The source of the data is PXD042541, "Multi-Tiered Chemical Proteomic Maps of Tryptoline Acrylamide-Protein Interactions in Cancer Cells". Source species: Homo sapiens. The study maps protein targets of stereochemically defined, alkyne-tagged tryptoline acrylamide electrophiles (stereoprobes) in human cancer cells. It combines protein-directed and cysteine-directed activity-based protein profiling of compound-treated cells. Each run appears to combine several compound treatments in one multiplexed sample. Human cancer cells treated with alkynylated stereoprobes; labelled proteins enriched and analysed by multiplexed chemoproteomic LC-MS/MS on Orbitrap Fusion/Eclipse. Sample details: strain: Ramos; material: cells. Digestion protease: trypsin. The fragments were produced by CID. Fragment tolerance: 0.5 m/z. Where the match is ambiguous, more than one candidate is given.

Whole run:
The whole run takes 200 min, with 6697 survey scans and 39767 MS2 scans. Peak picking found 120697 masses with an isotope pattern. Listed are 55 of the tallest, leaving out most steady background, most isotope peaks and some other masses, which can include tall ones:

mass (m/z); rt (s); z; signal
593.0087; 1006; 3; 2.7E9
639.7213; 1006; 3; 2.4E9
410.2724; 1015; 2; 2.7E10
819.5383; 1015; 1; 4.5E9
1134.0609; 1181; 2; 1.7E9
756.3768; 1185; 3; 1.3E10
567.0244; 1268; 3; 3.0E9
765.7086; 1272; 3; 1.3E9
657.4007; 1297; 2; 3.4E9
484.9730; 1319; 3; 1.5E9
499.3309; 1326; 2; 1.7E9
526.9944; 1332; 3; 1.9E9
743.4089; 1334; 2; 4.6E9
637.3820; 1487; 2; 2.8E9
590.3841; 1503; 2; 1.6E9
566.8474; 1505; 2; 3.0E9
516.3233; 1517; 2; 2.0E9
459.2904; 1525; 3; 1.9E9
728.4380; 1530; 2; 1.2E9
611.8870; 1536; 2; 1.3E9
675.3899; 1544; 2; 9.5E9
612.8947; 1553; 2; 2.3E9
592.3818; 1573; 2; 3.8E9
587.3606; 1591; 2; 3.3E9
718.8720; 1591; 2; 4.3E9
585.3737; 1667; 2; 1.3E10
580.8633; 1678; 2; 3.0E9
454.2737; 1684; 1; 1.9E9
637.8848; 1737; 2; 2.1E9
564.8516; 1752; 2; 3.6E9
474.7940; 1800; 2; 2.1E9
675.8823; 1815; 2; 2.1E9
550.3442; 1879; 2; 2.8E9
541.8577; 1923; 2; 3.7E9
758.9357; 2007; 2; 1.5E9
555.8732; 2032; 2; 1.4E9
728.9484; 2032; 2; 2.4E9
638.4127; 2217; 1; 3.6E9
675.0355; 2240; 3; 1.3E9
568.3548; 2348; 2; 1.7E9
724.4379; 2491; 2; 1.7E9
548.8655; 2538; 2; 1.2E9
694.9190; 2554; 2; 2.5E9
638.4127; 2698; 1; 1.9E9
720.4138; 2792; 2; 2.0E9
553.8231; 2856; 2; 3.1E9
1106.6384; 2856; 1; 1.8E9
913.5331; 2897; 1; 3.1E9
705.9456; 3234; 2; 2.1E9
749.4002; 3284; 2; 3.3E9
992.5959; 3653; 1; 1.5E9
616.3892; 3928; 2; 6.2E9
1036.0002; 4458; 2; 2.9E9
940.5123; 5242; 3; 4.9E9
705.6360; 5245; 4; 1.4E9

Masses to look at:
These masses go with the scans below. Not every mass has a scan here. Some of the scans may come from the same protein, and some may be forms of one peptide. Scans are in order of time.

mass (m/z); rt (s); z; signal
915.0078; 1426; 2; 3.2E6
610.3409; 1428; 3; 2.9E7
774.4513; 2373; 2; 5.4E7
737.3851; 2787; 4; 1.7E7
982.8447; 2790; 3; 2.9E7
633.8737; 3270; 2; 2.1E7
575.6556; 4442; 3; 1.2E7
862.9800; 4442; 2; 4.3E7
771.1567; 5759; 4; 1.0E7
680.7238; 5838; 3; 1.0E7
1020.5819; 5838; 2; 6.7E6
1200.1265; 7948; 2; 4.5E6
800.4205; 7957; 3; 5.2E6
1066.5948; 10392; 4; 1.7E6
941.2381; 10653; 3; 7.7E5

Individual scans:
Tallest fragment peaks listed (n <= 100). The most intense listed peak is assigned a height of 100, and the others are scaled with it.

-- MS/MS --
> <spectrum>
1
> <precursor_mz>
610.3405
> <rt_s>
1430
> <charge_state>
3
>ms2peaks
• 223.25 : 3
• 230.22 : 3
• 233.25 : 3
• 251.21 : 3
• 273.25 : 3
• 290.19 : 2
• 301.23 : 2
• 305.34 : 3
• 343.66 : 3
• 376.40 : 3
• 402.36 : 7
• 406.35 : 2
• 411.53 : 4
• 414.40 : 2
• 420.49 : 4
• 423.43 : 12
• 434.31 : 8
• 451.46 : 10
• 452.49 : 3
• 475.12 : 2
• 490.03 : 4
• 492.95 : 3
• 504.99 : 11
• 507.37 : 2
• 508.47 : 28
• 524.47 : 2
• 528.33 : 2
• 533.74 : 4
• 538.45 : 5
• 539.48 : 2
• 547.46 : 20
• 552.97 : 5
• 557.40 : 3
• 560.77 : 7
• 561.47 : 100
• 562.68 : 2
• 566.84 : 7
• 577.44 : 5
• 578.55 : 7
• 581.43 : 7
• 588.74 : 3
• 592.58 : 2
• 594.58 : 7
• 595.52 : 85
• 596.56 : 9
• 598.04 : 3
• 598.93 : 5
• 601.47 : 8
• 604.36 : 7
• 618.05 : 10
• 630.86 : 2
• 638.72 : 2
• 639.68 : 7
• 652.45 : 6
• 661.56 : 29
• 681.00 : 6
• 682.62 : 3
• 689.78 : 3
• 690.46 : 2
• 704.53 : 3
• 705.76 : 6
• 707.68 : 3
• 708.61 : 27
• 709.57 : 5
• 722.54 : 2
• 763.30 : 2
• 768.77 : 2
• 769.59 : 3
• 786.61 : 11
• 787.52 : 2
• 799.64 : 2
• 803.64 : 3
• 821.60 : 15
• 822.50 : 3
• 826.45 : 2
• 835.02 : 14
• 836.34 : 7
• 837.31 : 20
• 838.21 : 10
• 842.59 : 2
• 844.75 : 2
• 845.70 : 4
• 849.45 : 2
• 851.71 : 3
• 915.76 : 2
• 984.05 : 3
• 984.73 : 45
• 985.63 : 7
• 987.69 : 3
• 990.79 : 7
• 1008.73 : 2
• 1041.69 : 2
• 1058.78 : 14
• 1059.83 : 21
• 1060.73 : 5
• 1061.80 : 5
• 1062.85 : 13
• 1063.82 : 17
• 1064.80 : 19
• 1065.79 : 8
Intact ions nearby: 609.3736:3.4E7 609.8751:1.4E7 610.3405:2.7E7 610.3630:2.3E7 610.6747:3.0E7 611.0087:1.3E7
Likeliest peptide: [+304.2071]-DNTSVYHISGK[+304.2071] (very strong, 99%)
From: Structural maintenance of chromosomes protein 4 (SMC4, Q9NTJ3)
Fragment ions:
b1	420.49
y5++	423.43
y1	451.46
y1 13C	452.49
y6++	504.99
y2	508.47
b7++	561.47
y3	595.52
y3 13C	596.56
y8++	598.04
b8++	618.05
b9++	661.56
b4-H2O	704.53
y4	708.61
y4 13C	709.57
b4	722.54
b5	821.60
b5 13C	822.50
y5	845.70
b6	984.73
b6 13C	985.63
y6	1008.73

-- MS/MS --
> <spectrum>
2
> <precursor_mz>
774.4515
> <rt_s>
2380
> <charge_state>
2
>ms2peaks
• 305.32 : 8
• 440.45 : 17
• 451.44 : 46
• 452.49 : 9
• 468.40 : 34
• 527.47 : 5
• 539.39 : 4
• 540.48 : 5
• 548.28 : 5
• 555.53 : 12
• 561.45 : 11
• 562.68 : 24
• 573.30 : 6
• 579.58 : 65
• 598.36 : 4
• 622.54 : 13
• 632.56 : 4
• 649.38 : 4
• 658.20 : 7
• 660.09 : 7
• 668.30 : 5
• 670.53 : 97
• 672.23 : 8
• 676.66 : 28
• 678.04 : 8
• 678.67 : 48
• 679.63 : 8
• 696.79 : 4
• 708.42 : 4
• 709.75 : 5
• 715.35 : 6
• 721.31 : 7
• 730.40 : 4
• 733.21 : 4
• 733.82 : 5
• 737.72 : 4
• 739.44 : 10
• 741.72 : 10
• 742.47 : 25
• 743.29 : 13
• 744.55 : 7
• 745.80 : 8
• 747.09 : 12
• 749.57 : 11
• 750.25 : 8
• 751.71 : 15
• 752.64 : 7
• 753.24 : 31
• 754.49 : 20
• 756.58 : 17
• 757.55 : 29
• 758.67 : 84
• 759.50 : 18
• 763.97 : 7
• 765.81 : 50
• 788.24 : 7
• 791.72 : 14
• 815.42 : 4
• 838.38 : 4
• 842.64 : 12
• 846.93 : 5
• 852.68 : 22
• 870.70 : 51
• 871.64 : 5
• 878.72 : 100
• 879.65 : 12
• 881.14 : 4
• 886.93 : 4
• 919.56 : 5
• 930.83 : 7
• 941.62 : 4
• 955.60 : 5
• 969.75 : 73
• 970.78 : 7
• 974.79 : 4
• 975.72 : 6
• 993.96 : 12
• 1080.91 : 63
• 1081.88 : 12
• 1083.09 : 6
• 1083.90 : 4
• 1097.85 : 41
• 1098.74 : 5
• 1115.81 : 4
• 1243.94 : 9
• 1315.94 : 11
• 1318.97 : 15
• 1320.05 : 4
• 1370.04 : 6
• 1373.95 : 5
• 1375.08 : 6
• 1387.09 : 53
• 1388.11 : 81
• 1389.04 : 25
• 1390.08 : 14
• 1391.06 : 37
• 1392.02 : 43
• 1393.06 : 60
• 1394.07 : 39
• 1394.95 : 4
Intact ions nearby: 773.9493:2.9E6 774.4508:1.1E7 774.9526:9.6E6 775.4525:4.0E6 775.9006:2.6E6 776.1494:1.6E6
Likeliest peptide: [+304.2071]-YSDSLVQK[+304.2071] (very strong, 99%)
From: DNA mismatch repair protein Msh6 (MSH6, P52701)
Fragment ions:
a1	440.45
y1	451.44
y1 13C	452.49
b1	468.40
a2	527.47
b2	555.53
y2-H2O	561.45
y2-NH3	562.68
y2	579.58
b3	670.53
y3	678.67
y3 13C	679.63
b4-H2O	739.44
b4	757.55
precursor-H2O++	765.81
y4	791.72
a5	842.64
b5-H2O	852.68
b5	870.70
b5 13C	871.64
y5	878.72
y5 13C	879.65
b6	969.75
b6 13C	970.78
y6-H2O	975.72
y6	993.96
y7	1080.91
y7 13C	1081.88
b7	1097.85
b7 13C	1098.74

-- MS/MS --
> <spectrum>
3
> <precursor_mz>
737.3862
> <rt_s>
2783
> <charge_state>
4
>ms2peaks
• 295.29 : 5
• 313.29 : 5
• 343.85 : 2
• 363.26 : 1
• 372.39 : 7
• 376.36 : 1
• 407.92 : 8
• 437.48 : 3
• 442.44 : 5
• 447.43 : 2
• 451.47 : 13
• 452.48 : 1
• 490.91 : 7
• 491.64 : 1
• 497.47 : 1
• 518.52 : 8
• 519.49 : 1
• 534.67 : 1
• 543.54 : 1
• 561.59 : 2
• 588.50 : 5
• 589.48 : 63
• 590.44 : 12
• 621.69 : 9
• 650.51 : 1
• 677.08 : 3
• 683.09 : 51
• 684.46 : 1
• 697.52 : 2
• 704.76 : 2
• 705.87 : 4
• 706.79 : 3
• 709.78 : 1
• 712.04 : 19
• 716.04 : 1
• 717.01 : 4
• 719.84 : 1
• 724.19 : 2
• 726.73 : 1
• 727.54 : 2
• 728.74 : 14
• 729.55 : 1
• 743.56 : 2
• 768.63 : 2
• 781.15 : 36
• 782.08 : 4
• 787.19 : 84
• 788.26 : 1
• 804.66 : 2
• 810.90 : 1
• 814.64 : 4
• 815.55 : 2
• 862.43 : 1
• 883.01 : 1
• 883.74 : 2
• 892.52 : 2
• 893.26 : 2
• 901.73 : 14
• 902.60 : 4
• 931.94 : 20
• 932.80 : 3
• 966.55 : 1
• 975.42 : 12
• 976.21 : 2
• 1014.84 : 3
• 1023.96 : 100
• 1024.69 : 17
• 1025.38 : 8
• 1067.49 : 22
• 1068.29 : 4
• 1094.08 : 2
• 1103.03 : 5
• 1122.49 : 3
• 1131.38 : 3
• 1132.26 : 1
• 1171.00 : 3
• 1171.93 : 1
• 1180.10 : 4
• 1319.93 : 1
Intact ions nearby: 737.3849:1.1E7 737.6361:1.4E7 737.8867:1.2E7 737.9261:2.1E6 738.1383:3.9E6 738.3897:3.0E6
Likeliest peptide: [+304.2071]-AAAAPGASPSPGGDAAWSEAGPGPRPLAR (very strong, 99%)
From: DNA mismatch repair protein Msh6 (MSH6, P52701)
Fragment ions:
b2	447.43
b8++	451.47
b3	518.52
b3 13C	519.49
b4	589.48
b4 13C	590.44
y19+++	621.69
y21+++	683.09
y22+++	712.04
b6	743.56
y25-H2O+++	781.15
y25+++	787.19
b7	814.64
b7 13C	815.55
b8	901.73
y19++	931.94
y20++	975.42
y21++	1023.96
y22++	1067.49
y24++	1131.38

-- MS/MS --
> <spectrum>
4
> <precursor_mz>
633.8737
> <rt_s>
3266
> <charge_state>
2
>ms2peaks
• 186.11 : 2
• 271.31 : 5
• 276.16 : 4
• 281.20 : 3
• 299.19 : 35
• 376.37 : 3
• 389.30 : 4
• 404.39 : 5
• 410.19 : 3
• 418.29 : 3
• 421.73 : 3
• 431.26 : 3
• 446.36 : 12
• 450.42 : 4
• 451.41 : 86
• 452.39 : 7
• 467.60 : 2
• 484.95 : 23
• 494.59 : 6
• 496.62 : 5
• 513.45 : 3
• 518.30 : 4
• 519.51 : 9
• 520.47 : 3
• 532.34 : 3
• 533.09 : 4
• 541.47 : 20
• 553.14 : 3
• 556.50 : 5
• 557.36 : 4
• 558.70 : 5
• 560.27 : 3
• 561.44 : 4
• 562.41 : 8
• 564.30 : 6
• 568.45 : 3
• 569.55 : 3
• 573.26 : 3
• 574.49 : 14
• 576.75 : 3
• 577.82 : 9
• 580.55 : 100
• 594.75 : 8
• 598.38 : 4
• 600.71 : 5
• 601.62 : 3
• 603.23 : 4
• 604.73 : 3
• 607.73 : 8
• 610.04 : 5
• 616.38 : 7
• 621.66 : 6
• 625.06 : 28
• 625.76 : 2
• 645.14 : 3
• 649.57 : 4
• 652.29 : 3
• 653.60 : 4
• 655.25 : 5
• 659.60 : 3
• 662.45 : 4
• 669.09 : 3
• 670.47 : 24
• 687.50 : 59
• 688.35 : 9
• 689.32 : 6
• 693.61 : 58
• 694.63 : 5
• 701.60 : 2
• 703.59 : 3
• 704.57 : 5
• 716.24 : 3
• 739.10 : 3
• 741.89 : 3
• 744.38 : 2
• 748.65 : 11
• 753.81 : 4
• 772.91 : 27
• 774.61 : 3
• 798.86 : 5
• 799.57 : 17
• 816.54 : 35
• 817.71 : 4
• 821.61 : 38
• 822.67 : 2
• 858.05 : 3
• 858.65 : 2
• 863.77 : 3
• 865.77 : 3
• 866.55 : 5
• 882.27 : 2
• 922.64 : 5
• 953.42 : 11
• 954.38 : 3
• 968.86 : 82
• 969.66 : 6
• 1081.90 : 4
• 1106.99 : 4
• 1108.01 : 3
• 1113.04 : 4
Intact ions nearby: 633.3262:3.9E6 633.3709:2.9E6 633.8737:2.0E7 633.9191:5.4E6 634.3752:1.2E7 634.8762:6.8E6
Likeliest peptide: NAIFQLEK[+304.2071] (very strong, 99%)
From: Ubiquitin-like modifier-activating enzyme 6 (UBA6, A0AVT1)
Fragment ions:
b2	186.11
a3	271.31
b3-H2O	281.20
b3	299.19
b4	446.36
y1	451.41
y1 13C	452.39
y5++	484.95
y6++	541.47
b5	574.49
y2	580.55
precursor-H2O++	625.06
b6-NH3	670.47
b6	687.50
b6 13C	688.35
y3	693.61
y3 13C	694.63
b7-NH3	799.57
b7	816.54
b7 13C	817.71
y4	821.61
y4 13C	822.67
y5	968.86
y5 13C	969.66

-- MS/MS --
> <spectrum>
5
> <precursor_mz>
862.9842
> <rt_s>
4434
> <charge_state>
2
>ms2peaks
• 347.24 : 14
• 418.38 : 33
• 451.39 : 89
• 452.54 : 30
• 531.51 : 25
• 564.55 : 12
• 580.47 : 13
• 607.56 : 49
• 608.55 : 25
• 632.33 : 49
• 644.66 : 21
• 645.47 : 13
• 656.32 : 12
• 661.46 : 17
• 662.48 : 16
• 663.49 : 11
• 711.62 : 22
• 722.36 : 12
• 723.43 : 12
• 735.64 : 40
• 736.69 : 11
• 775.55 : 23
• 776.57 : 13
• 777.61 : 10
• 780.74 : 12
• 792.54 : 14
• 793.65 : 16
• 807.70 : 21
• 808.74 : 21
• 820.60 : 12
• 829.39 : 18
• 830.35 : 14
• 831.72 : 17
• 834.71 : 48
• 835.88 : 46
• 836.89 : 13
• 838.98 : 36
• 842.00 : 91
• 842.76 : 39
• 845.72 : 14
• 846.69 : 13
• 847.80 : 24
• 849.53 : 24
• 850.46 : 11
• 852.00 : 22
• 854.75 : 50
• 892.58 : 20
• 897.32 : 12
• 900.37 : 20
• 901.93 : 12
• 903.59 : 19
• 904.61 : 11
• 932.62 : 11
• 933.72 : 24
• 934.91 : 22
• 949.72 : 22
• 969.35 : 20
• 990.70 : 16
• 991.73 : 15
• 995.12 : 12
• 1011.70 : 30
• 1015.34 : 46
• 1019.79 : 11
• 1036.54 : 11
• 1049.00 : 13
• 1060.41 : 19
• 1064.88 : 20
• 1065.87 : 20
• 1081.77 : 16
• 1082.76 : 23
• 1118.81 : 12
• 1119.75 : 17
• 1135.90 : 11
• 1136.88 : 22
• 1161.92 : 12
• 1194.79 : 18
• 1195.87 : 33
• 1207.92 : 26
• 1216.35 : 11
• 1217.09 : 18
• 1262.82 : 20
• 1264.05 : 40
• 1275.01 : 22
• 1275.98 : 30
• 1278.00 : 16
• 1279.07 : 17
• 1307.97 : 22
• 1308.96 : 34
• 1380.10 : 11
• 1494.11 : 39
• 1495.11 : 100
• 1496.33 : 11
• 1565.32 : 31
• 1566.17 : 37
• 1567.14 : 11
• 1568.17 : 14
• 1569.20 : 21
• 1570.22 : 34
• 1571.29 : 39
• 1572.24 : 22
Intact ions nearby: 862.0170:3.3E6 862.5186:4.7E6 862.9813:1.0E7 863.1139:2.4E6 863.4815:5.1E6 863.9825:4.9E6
Likeliest peptide: YGIEPTMVVQGVK[+304.2071] (very strong, 99%)
From: Ubiquitin-like modifier-activating enzyme 6 (UBA6, A0AVT1)
Fragment ions:
y1	451.39
y1 13C	452.54
y3	607.56
y3 13C	608.55
y9++	632.33
b6	661.46
y4	735.64
y4 13C	736.69
b7	792.54
y5	834.71
y6	933.72
b9	990.70
y7	1064.88
b10	1118.81
y9	1262.82

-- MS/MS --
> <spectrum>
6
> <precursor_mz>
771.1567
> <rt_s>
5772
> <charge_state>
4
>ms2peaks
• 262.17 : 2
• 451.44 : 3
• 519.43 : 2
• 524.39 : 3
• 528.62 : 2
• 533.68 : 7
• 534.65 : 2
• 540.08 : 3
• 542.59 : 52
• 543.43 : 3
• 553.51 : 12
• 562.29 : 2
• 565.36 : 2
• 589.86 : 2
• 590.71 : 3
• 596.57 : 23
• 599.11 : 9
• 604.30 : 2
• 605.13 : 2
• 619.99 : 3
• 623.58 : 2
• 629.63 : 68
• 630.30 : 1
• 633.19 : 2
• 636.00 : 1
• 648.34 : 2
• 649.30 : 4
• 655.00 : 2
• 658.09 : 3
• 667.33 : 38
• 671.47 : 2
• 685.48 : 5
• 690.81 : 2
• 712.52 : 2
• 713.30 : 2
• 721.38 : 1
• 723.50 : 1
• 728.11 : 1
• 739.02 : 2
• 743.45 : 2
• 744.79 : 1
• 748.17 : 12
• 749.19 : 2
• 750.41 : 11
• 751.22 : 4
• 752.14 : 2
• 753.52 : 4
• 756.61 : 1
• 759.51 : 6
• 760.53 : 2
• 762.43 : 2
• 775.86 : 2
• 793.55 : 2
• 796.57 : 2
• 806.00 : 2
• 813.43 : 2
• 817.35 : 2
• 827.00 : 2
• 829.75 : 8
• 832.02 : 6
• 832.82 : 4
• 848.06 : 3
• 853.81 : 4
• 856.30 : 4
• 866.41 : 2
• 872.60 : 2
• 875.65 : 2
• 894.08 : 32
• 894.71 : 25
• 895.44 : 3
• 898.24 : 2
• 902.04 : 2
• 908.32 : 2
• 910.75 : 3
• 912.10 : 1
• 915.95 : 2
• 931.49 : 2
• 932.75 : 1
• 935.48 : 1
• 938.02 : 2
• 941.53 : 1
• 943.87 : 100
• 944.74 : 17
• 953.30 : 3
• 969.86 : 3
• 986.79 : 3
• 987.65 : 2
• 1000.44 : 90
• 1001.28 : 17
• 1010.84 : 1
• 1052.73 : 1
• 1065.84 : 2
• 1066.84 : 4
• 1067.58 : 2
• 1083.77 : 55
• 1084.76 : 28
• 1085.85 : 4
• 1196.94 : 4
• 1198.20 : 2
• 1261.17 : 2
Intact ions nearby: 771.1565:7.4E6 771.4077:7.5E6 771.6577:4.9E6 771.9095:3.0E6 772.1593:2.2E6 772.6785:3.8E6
Likeliest peptide: [+304.2071]-IIDK[+304.2071]EGDDYEVIPNSNFYVSR (very strong, 99%)
From: Structural maintenance of chromosomes protein 4 (SMC4, Q9NTJ3)
Fragment ions:
y2	262.17
y4	524.39
b4++	540.08
y9++	542.59
y10++	599.11
b8++	748.17
y7	872.60
b10++	894.08
b11++	943.87
b12++	1000.44
y9	1083.77
y9 13C	1084.76

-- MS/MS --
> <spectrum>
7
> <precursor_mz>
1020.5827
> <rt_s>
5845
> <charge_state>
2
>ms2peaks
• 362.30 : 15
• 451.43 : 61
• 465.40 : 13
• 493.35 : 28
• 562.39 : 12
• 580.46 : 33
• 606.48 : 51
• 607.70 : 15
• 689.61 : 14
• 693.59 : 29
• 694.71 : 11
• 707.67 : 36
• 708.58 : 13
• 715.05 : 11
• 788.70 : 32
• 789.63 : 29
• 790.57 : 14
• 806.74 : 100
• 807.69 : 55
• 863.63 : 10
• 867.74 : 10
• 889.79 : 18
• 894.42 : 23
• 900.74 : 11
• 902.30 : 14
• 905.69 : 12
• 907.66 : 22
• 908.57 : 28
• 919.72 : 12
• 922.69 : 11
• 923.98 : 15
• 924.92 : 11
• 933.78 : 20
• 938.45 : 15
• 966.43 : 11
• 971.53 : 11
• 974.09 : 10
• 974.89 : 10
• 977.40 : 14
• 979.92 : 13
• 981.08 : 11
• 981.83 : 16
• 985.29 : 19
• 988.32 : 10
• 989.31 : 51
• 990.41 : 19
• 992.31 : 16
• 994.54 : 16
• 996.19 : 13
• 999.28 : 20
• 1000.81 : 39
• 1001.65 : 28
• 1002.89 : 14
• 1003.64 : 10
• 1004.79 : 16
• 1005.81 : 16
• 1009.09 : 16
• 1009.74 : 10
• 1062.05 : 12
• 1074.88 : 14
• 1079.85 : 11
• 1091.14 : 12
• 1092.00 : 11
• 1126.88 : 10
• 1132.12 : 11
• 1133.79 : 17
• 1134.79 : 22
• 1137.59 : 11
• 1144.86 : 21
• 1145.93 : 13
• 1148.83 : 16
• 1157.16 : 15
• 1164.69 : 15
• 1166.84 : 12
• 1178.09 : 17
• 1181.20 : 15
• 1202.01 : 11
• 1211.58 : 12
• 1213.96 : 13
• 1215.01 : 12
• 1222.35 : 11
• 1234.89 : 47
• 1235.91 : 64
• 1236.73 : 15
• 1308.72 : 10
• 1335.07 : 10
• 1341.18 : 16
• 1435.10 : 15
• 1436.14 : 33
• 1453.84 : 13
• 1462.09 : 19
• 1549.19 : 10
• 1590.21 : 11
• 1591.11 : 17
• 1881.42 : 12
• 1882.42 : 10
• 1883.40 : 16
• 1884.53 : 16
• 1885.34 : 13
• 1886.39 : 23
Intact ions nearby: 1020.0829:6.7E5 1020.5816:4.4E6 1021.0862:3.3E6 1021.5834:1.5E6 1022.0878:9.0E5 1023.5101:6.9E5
Likeliest peptide: [+304.2071]-GMITVTDPDLIEK[+304.2071] (very strong, 99%)
From: Ubiquitin-like modifier-activating enzyme 6 (UBA6, A0AVT1)
Fragment ions:
b1	362.30
y1	451.43
a2	465.40
b2	493.35
y2-H2O	562.39
y2	580.46
b3	606.48
b4-H2O	689.61
y3	693.59
y3 13C	694.71
b4	707.67
b4 13C	708.58
b5-H2O or y4-H2O	788.70
y4 or b5	806.74
b6	907.66
y7	1133.79
y8	1234.89
y10	1435.10

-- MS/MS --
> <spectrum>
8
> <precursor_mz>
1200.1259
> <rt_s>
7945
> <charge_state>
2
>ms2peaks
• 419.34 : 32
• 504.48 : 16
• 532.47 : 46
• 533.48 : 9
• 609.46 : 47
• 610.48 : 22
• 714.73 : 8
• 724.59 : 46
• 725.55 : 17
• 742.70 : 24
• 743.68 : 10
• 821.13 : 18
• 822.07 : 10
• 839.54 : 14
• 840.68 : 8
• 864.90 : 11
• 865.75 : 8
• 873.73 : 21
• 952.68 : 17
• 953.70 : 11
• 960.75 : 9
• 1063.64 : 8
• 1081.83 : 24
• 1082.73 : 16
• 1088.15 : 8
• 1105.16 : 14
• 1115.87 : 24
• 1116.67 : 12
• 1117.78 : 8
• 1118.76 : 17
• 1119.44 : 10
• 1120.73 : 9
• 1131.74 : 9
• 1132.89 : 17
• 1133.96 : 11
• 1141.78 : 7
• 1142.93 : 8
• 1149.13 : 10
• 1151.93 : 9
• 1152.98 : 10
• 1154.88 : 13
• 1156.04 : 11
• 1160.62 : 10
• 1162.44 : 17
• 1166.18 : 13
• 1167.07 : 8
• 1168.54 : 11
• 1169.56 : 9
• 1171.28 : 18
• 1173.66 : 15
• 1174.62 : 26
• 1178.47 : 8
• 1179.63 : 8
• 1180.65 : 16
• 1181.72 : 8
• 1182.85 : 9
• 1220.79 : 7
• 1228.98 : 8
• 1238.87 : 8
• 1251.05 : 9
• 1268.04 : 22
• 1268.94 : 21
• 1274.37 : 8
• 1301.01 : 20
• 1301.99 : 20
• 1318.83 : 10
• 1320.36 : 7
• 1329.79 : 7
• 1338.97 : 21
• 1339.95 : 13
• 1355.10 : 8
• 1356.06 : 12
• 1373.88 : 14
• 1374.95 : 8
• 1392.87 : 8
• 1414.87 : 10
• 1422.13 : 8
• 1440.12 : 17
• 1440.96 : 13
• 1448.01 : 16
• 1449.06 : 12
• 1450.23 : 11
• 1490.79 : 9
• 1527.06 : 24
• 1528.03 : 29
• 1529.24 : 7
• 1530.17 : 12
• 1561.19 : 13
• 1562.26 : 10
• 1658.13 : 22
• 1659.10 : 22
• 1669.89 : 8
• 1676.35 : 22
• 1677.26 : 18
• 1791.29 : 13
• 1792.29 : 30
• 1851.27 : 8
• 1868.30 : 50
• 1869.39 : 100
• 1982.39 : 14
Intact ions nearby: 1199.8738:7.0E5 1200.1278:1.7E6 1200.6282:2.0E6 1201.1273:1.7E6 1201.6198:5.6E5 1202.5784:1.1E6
Likeliest peptide: [+304.2071]-NLPIMSTASVEIDDALYSR (very strong, 99%)
From: Ubiquitin-like modifier-activating enzyme 6 (UBA6, A0AVT1)
Fragment ions:
b1	419.34
a2	504.48
b2	532.47
b2 13C	533.48
y5	609.46
y5 13C	610.48
a4	714.73
y6	724.59
y6 13C	725.55
b4	742.70
b4 13C	743.68
y7	839.54
y7 13C	840.68
b5	873.73
y8	952.68
y8 13C	953.70
b6	960.75
y9	1081.83
y9 13C	1082.73
b8-NH3	1115.87
b8-NH3 13C	1116.67
b8	1132.89
b8 13C	1133.96
y11	1268.04
y11 13C	1268.94
b10-H2O	1301.01
b10-NH3	1301.99
b10	1318.83
y12	1338.97
y12 13C	1339.95
y13-H2O	1422.13
y13	1440.12
y13 13C	1440.96
b11	1448.01
b11 13C	1449.06
y14	1527.06
b12	1561.19
b12 13C	1562.26
y15 or b13-H2O	1658.13
b13	1676.35
b13 13C	1677.26
b14	1791.29
y17	1868.30

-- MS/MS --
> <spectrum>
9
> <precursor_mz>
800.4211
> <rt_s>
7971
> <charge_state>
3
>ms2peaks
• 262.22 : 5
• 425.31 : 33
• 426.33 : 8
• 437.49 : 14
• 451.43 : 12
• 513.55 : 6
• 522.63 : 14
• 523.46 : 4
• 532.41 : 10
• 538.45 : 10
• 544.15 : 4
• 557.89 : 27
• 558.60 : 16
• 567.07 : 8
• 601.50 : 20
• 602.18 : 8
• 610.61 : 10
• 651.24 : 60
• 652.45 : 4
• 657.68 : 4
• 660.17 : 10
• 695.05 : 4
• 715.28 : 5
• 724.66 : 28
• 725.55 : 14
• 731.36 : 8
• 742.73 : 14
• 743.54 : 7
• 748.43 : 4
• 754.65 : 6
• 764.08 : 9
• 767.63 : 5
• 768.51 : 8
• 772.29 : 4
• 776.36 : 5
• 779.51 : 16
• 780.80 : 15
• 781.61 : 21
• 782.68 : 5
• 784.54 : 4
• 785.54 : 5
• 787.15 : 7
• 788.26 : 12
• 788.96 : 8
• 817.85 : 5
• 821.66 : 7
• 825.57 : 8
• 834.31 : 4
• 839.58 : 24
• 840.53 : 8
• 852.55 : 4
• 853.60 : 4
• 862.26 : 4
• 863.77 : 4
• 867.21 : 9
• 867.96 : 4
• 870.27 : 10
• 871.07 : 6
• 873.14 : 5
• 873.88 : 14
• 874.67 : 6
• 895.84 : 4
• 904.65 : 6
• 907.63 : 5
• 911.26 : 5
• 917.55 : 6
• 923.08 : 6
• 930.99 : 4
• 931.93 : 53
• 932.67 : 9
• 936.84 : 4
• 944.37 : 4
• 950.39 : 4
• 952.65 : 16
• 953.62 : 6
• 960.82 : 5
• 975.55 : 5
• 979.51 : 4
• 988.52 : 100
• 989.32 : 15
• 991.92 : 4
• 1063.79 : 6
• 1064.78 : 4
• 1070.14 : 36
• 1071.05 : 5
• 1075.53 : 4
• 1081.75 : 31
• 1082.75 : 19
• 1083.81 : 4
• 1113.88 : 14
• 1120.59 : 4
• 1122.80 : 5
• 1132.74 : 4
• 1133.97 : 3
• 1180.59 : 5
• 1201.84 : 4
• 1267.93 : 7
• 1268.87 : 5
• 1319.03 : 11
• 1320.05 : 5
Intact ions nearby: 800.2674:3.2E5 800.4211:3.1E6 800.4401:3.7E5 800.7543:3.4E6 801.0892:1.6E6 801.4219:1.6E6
The same neutral mass as scan 8, in a different charge state and at about the same time. Recurring here: that scan's b4, b6, b10, y7, y8, y9 and y11.
Likeliest peptide: [+304.2071]-NLPIMSTASVEIDDALYSR (very strong, 99%)
From: Ubiquitin-like modifier-activating enzyme 6 (UBA6, A0AVT1)
Fragment ions:
y3	425.31
y3 13C	426.33
b5++	437.49
b2 or y9-H2O++	532.41
y4	538.45
b8++	567.07
b9-H2O++ or a3	601.50
b9++	610.61
b10-H2O++	651.24
b10++	660.17
b4	742.73
b4 13C	743.54
y14++	764.08
y7	839.58
y7 13C	840.53
b15++	931.93
y8	952.65
y8 13C	953.62
b6	960.82
y9	1081.75
y9 13C	1082.75
b9-H2O	1201.84
y11	1267.93
y11 13C	1268.87
b10	1319.03
b10 13C	1320.05

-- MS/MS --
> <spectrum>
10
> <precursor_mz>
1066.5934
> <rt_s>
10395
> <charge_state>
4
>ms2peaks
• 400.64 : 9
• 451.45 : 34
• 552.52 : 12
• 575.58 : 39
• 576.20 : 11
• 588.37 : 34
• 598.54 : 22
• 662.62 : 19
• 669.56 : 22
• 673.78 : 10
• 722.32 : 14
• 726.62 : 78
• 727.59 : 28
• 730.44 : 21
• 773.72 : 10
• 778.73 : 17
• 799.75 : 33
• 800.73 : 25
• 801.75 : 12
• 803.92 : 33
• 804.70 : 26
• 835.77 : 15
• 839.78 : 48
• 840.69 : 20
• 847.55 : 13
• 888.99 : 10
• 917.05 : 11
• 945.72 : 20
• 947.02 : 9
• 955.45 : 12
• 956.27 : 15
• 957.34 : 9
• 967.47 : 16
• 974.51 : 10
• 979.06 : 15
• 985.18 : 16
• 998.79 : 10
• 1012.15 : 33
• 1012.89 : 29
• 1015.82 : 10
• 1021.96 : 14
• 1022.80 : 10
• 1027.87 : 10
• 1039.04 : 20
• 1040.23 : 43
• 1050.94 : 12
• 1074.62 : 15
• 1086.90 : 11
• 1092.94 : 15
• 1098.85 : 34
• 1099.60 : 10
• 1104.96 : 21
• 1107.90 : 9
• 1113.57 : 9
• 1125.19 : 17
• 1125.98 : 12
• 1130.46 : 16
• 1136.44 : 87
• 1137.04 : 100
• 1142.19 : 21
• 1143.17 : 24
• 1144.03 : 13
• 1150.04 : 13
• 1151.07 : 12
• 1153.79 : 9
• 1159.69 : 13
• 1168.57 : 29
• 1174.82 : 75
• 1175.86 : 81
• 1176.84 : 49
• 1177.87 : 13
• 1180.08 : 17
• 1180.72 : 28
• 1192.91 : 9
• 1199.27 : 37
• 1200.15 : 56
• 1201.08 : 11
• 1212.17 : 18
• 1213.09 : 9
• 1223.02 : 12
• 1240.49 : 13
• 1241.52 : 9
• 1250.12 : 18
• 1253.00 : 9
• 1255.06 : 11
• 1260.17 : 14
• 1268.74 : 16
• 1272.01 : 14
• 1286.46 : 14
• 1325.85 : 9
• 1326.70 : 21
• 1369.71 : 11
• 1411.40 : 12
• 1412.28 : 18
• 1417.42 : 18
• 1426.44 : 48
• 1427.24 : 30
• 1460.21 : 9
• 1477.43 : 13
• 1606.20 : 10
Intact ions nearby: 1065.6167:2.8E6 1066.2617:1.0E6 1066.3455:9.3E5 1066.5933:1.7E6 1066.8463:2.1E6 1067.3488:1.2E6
Likeliest peptide: [+304.2071]-AILK[+304.2071]DPPVILYDEATSSLDSITEETILGAM[+15.9949]K[+304.2071] via the M+1 peak (very strong, 99%)
From: Iron-sulfur clusters transporter ABCB7, mitochondrial (ABCB7, O75027)
Fragment ions:
y1	451.45
b5++	575.58
y2	598.54
y3	669.56
b8++	722.32
y4	726.62
y4 13C	727.59
b9++	778.73
y5	839.78
y5 13C	840.69
b12++	974.51
b13++	1039.04
b16++	1168.57
b17++	1212.17
b19++ or b7-H2O	1325.85
b20++	1369.71

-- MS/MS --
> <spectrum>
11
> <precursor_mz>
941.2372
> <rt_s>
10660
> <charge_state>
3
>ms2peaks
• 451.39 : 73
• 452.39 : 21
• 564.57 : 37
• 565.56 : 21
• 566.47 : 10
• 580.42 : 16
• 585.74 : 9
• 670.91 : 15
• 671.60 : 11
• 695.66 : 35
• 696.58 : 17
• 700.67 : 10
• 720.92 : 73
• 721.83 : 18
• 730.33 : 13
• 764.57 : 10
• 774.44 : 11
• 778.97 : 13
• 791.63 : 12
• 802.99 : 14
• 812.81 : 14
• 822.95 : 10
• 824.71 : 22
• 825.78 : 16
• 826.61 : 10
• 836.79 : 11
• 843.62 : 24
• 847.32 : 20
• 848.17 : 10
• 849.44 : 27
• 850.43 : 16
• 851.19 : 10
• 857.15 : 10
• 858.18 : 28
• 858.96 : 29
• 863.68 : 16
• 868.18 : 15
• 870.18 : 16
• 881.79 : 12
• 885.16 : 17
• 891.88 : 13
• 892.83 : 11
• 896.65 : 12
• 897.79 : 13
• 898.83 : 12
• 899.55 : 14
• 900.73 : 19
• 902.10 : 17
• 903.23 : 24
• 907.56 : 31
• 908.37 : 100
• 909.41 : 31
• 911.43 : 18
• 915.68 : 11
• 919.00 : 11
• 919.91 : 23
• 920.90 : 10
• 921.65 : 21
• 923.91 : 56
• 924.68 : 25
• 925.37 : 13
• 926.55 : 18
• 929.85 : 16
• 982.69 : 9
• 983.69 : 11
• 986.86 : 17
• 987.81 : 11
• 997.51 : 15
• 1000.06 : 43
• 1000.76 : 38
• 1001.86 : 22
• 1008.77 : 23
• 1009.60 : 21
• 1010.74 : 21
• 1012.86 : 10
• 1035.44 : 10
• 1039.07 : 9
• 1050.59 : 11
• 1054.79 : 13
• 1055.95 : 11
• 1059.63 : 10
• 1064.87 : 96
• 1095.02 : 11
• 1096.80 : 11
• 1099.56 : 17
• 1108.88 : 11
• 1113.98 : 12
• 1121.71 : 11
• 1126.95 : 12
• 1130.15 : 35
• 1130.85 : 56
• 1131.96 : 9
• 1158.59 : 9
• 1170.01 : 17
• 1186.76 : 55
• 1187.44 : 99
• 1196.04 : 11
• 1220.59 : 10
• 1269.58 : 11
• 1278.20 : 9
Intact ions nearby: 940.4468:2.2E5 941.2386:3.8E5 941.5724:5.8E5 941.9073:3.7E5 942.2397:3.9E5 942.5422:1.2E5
Likeliest peptide: [+304.2071]-IIPAIATTTATVSGLVALEMIK[+304.2071] (strong, 90%)
From: Ubiquitin-like modifier-activating enzyme 6 (UBA6, A0AVT1)
Fragment ions:
y1	451.39
y1 13C	452.39
y2	564.57
y3	695.66
y3 13C	696.58
b12-H2O++	720.92
b5	812.81
y4	824.71
b15++	858.18
b16++	907.56
y15++	919.91
b18++	1000.06
y6	1008.77
b20++	1130.15

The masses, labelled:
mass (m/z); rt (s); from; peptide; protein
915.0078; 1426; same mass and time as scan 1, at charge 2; [+304.2071]-DNTSVYHISGK[+304.2071]; SMC4
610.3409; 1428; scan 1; [+304.2071]-DNTSVYHISGK[+304.2071]; SMC4
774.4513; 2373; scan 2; [+304.2071]-YSDSLVQK[+304.2071]; MSH6
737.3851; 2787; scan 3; [+304.2071]-AAAAPGASPSPGGDAAWSEAGPGPRPLAR; MSH6
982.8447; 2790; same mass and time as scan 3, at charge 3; [+304.2071]-AAAAPGASPSPGGDAAWSEAGPGPRPLAR; MSH6
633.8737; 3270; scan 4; NAIFQLEK[+304.2071]; UBA6
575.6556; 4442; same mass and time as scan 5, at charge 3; YGIEPTMVVQGVK[+304.2071]; UBA6
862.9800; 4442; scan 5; YGIEPTMVVQGVK[+304.2071]; UBA6
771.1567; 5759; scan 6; [+304.2071]-IIDK[+304.2071]EGDDYEVIPNSNFYVSR; SMC4
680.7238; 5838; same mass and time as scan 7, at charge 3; [+304.2071]-GMITVTDPDLIEK[+304.2071]; UBA6
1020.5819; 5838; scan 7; [+304.2071]-GMITVTDPDLIEK[+304.2071]; UBA6
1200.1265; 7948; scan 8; [+304.2071]-NLPIMSTASVEIDDALYSR; UBA6
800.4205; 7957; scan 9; [+304.2071]-NLPIMSTASVEIDDALYSR; UBA6
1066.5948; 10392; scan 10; [+304.2071]-AILK[+304.2071]DPPVILYDEATSSLDSITEETILGAM[+15.9949]K[+304.2071] via the M+1 peak; ABCB7
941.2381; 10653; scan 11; [+304.2071]-IIPAIATTTATVSGLVALEMIK[+304.2071]; UBA6

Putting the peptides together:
- Scans 1 and 6: 2 peptides of Structural maintenance of chromosomes protein 4 (SMC4, Q9NTJ3). These scans cover residues 167-187 and 192-202 of its 1288 residues.
- Scans 2 and 3: 2 peptides of DNA mismatch repair protein Msh6 (MSH6, P52701). These scans cover residues 34-62 and 469-476 of its 1360 residues.
- Scans 4, 5, 7, 8, 9 and 11: 5 peptides of Ubiquitin-like modifier-activating enzyme 6 (UBA6, A0AVT1). These scans cover residues 28-46, 491-503, 823-830, 890-911 and 979-991 of its 1052 residues.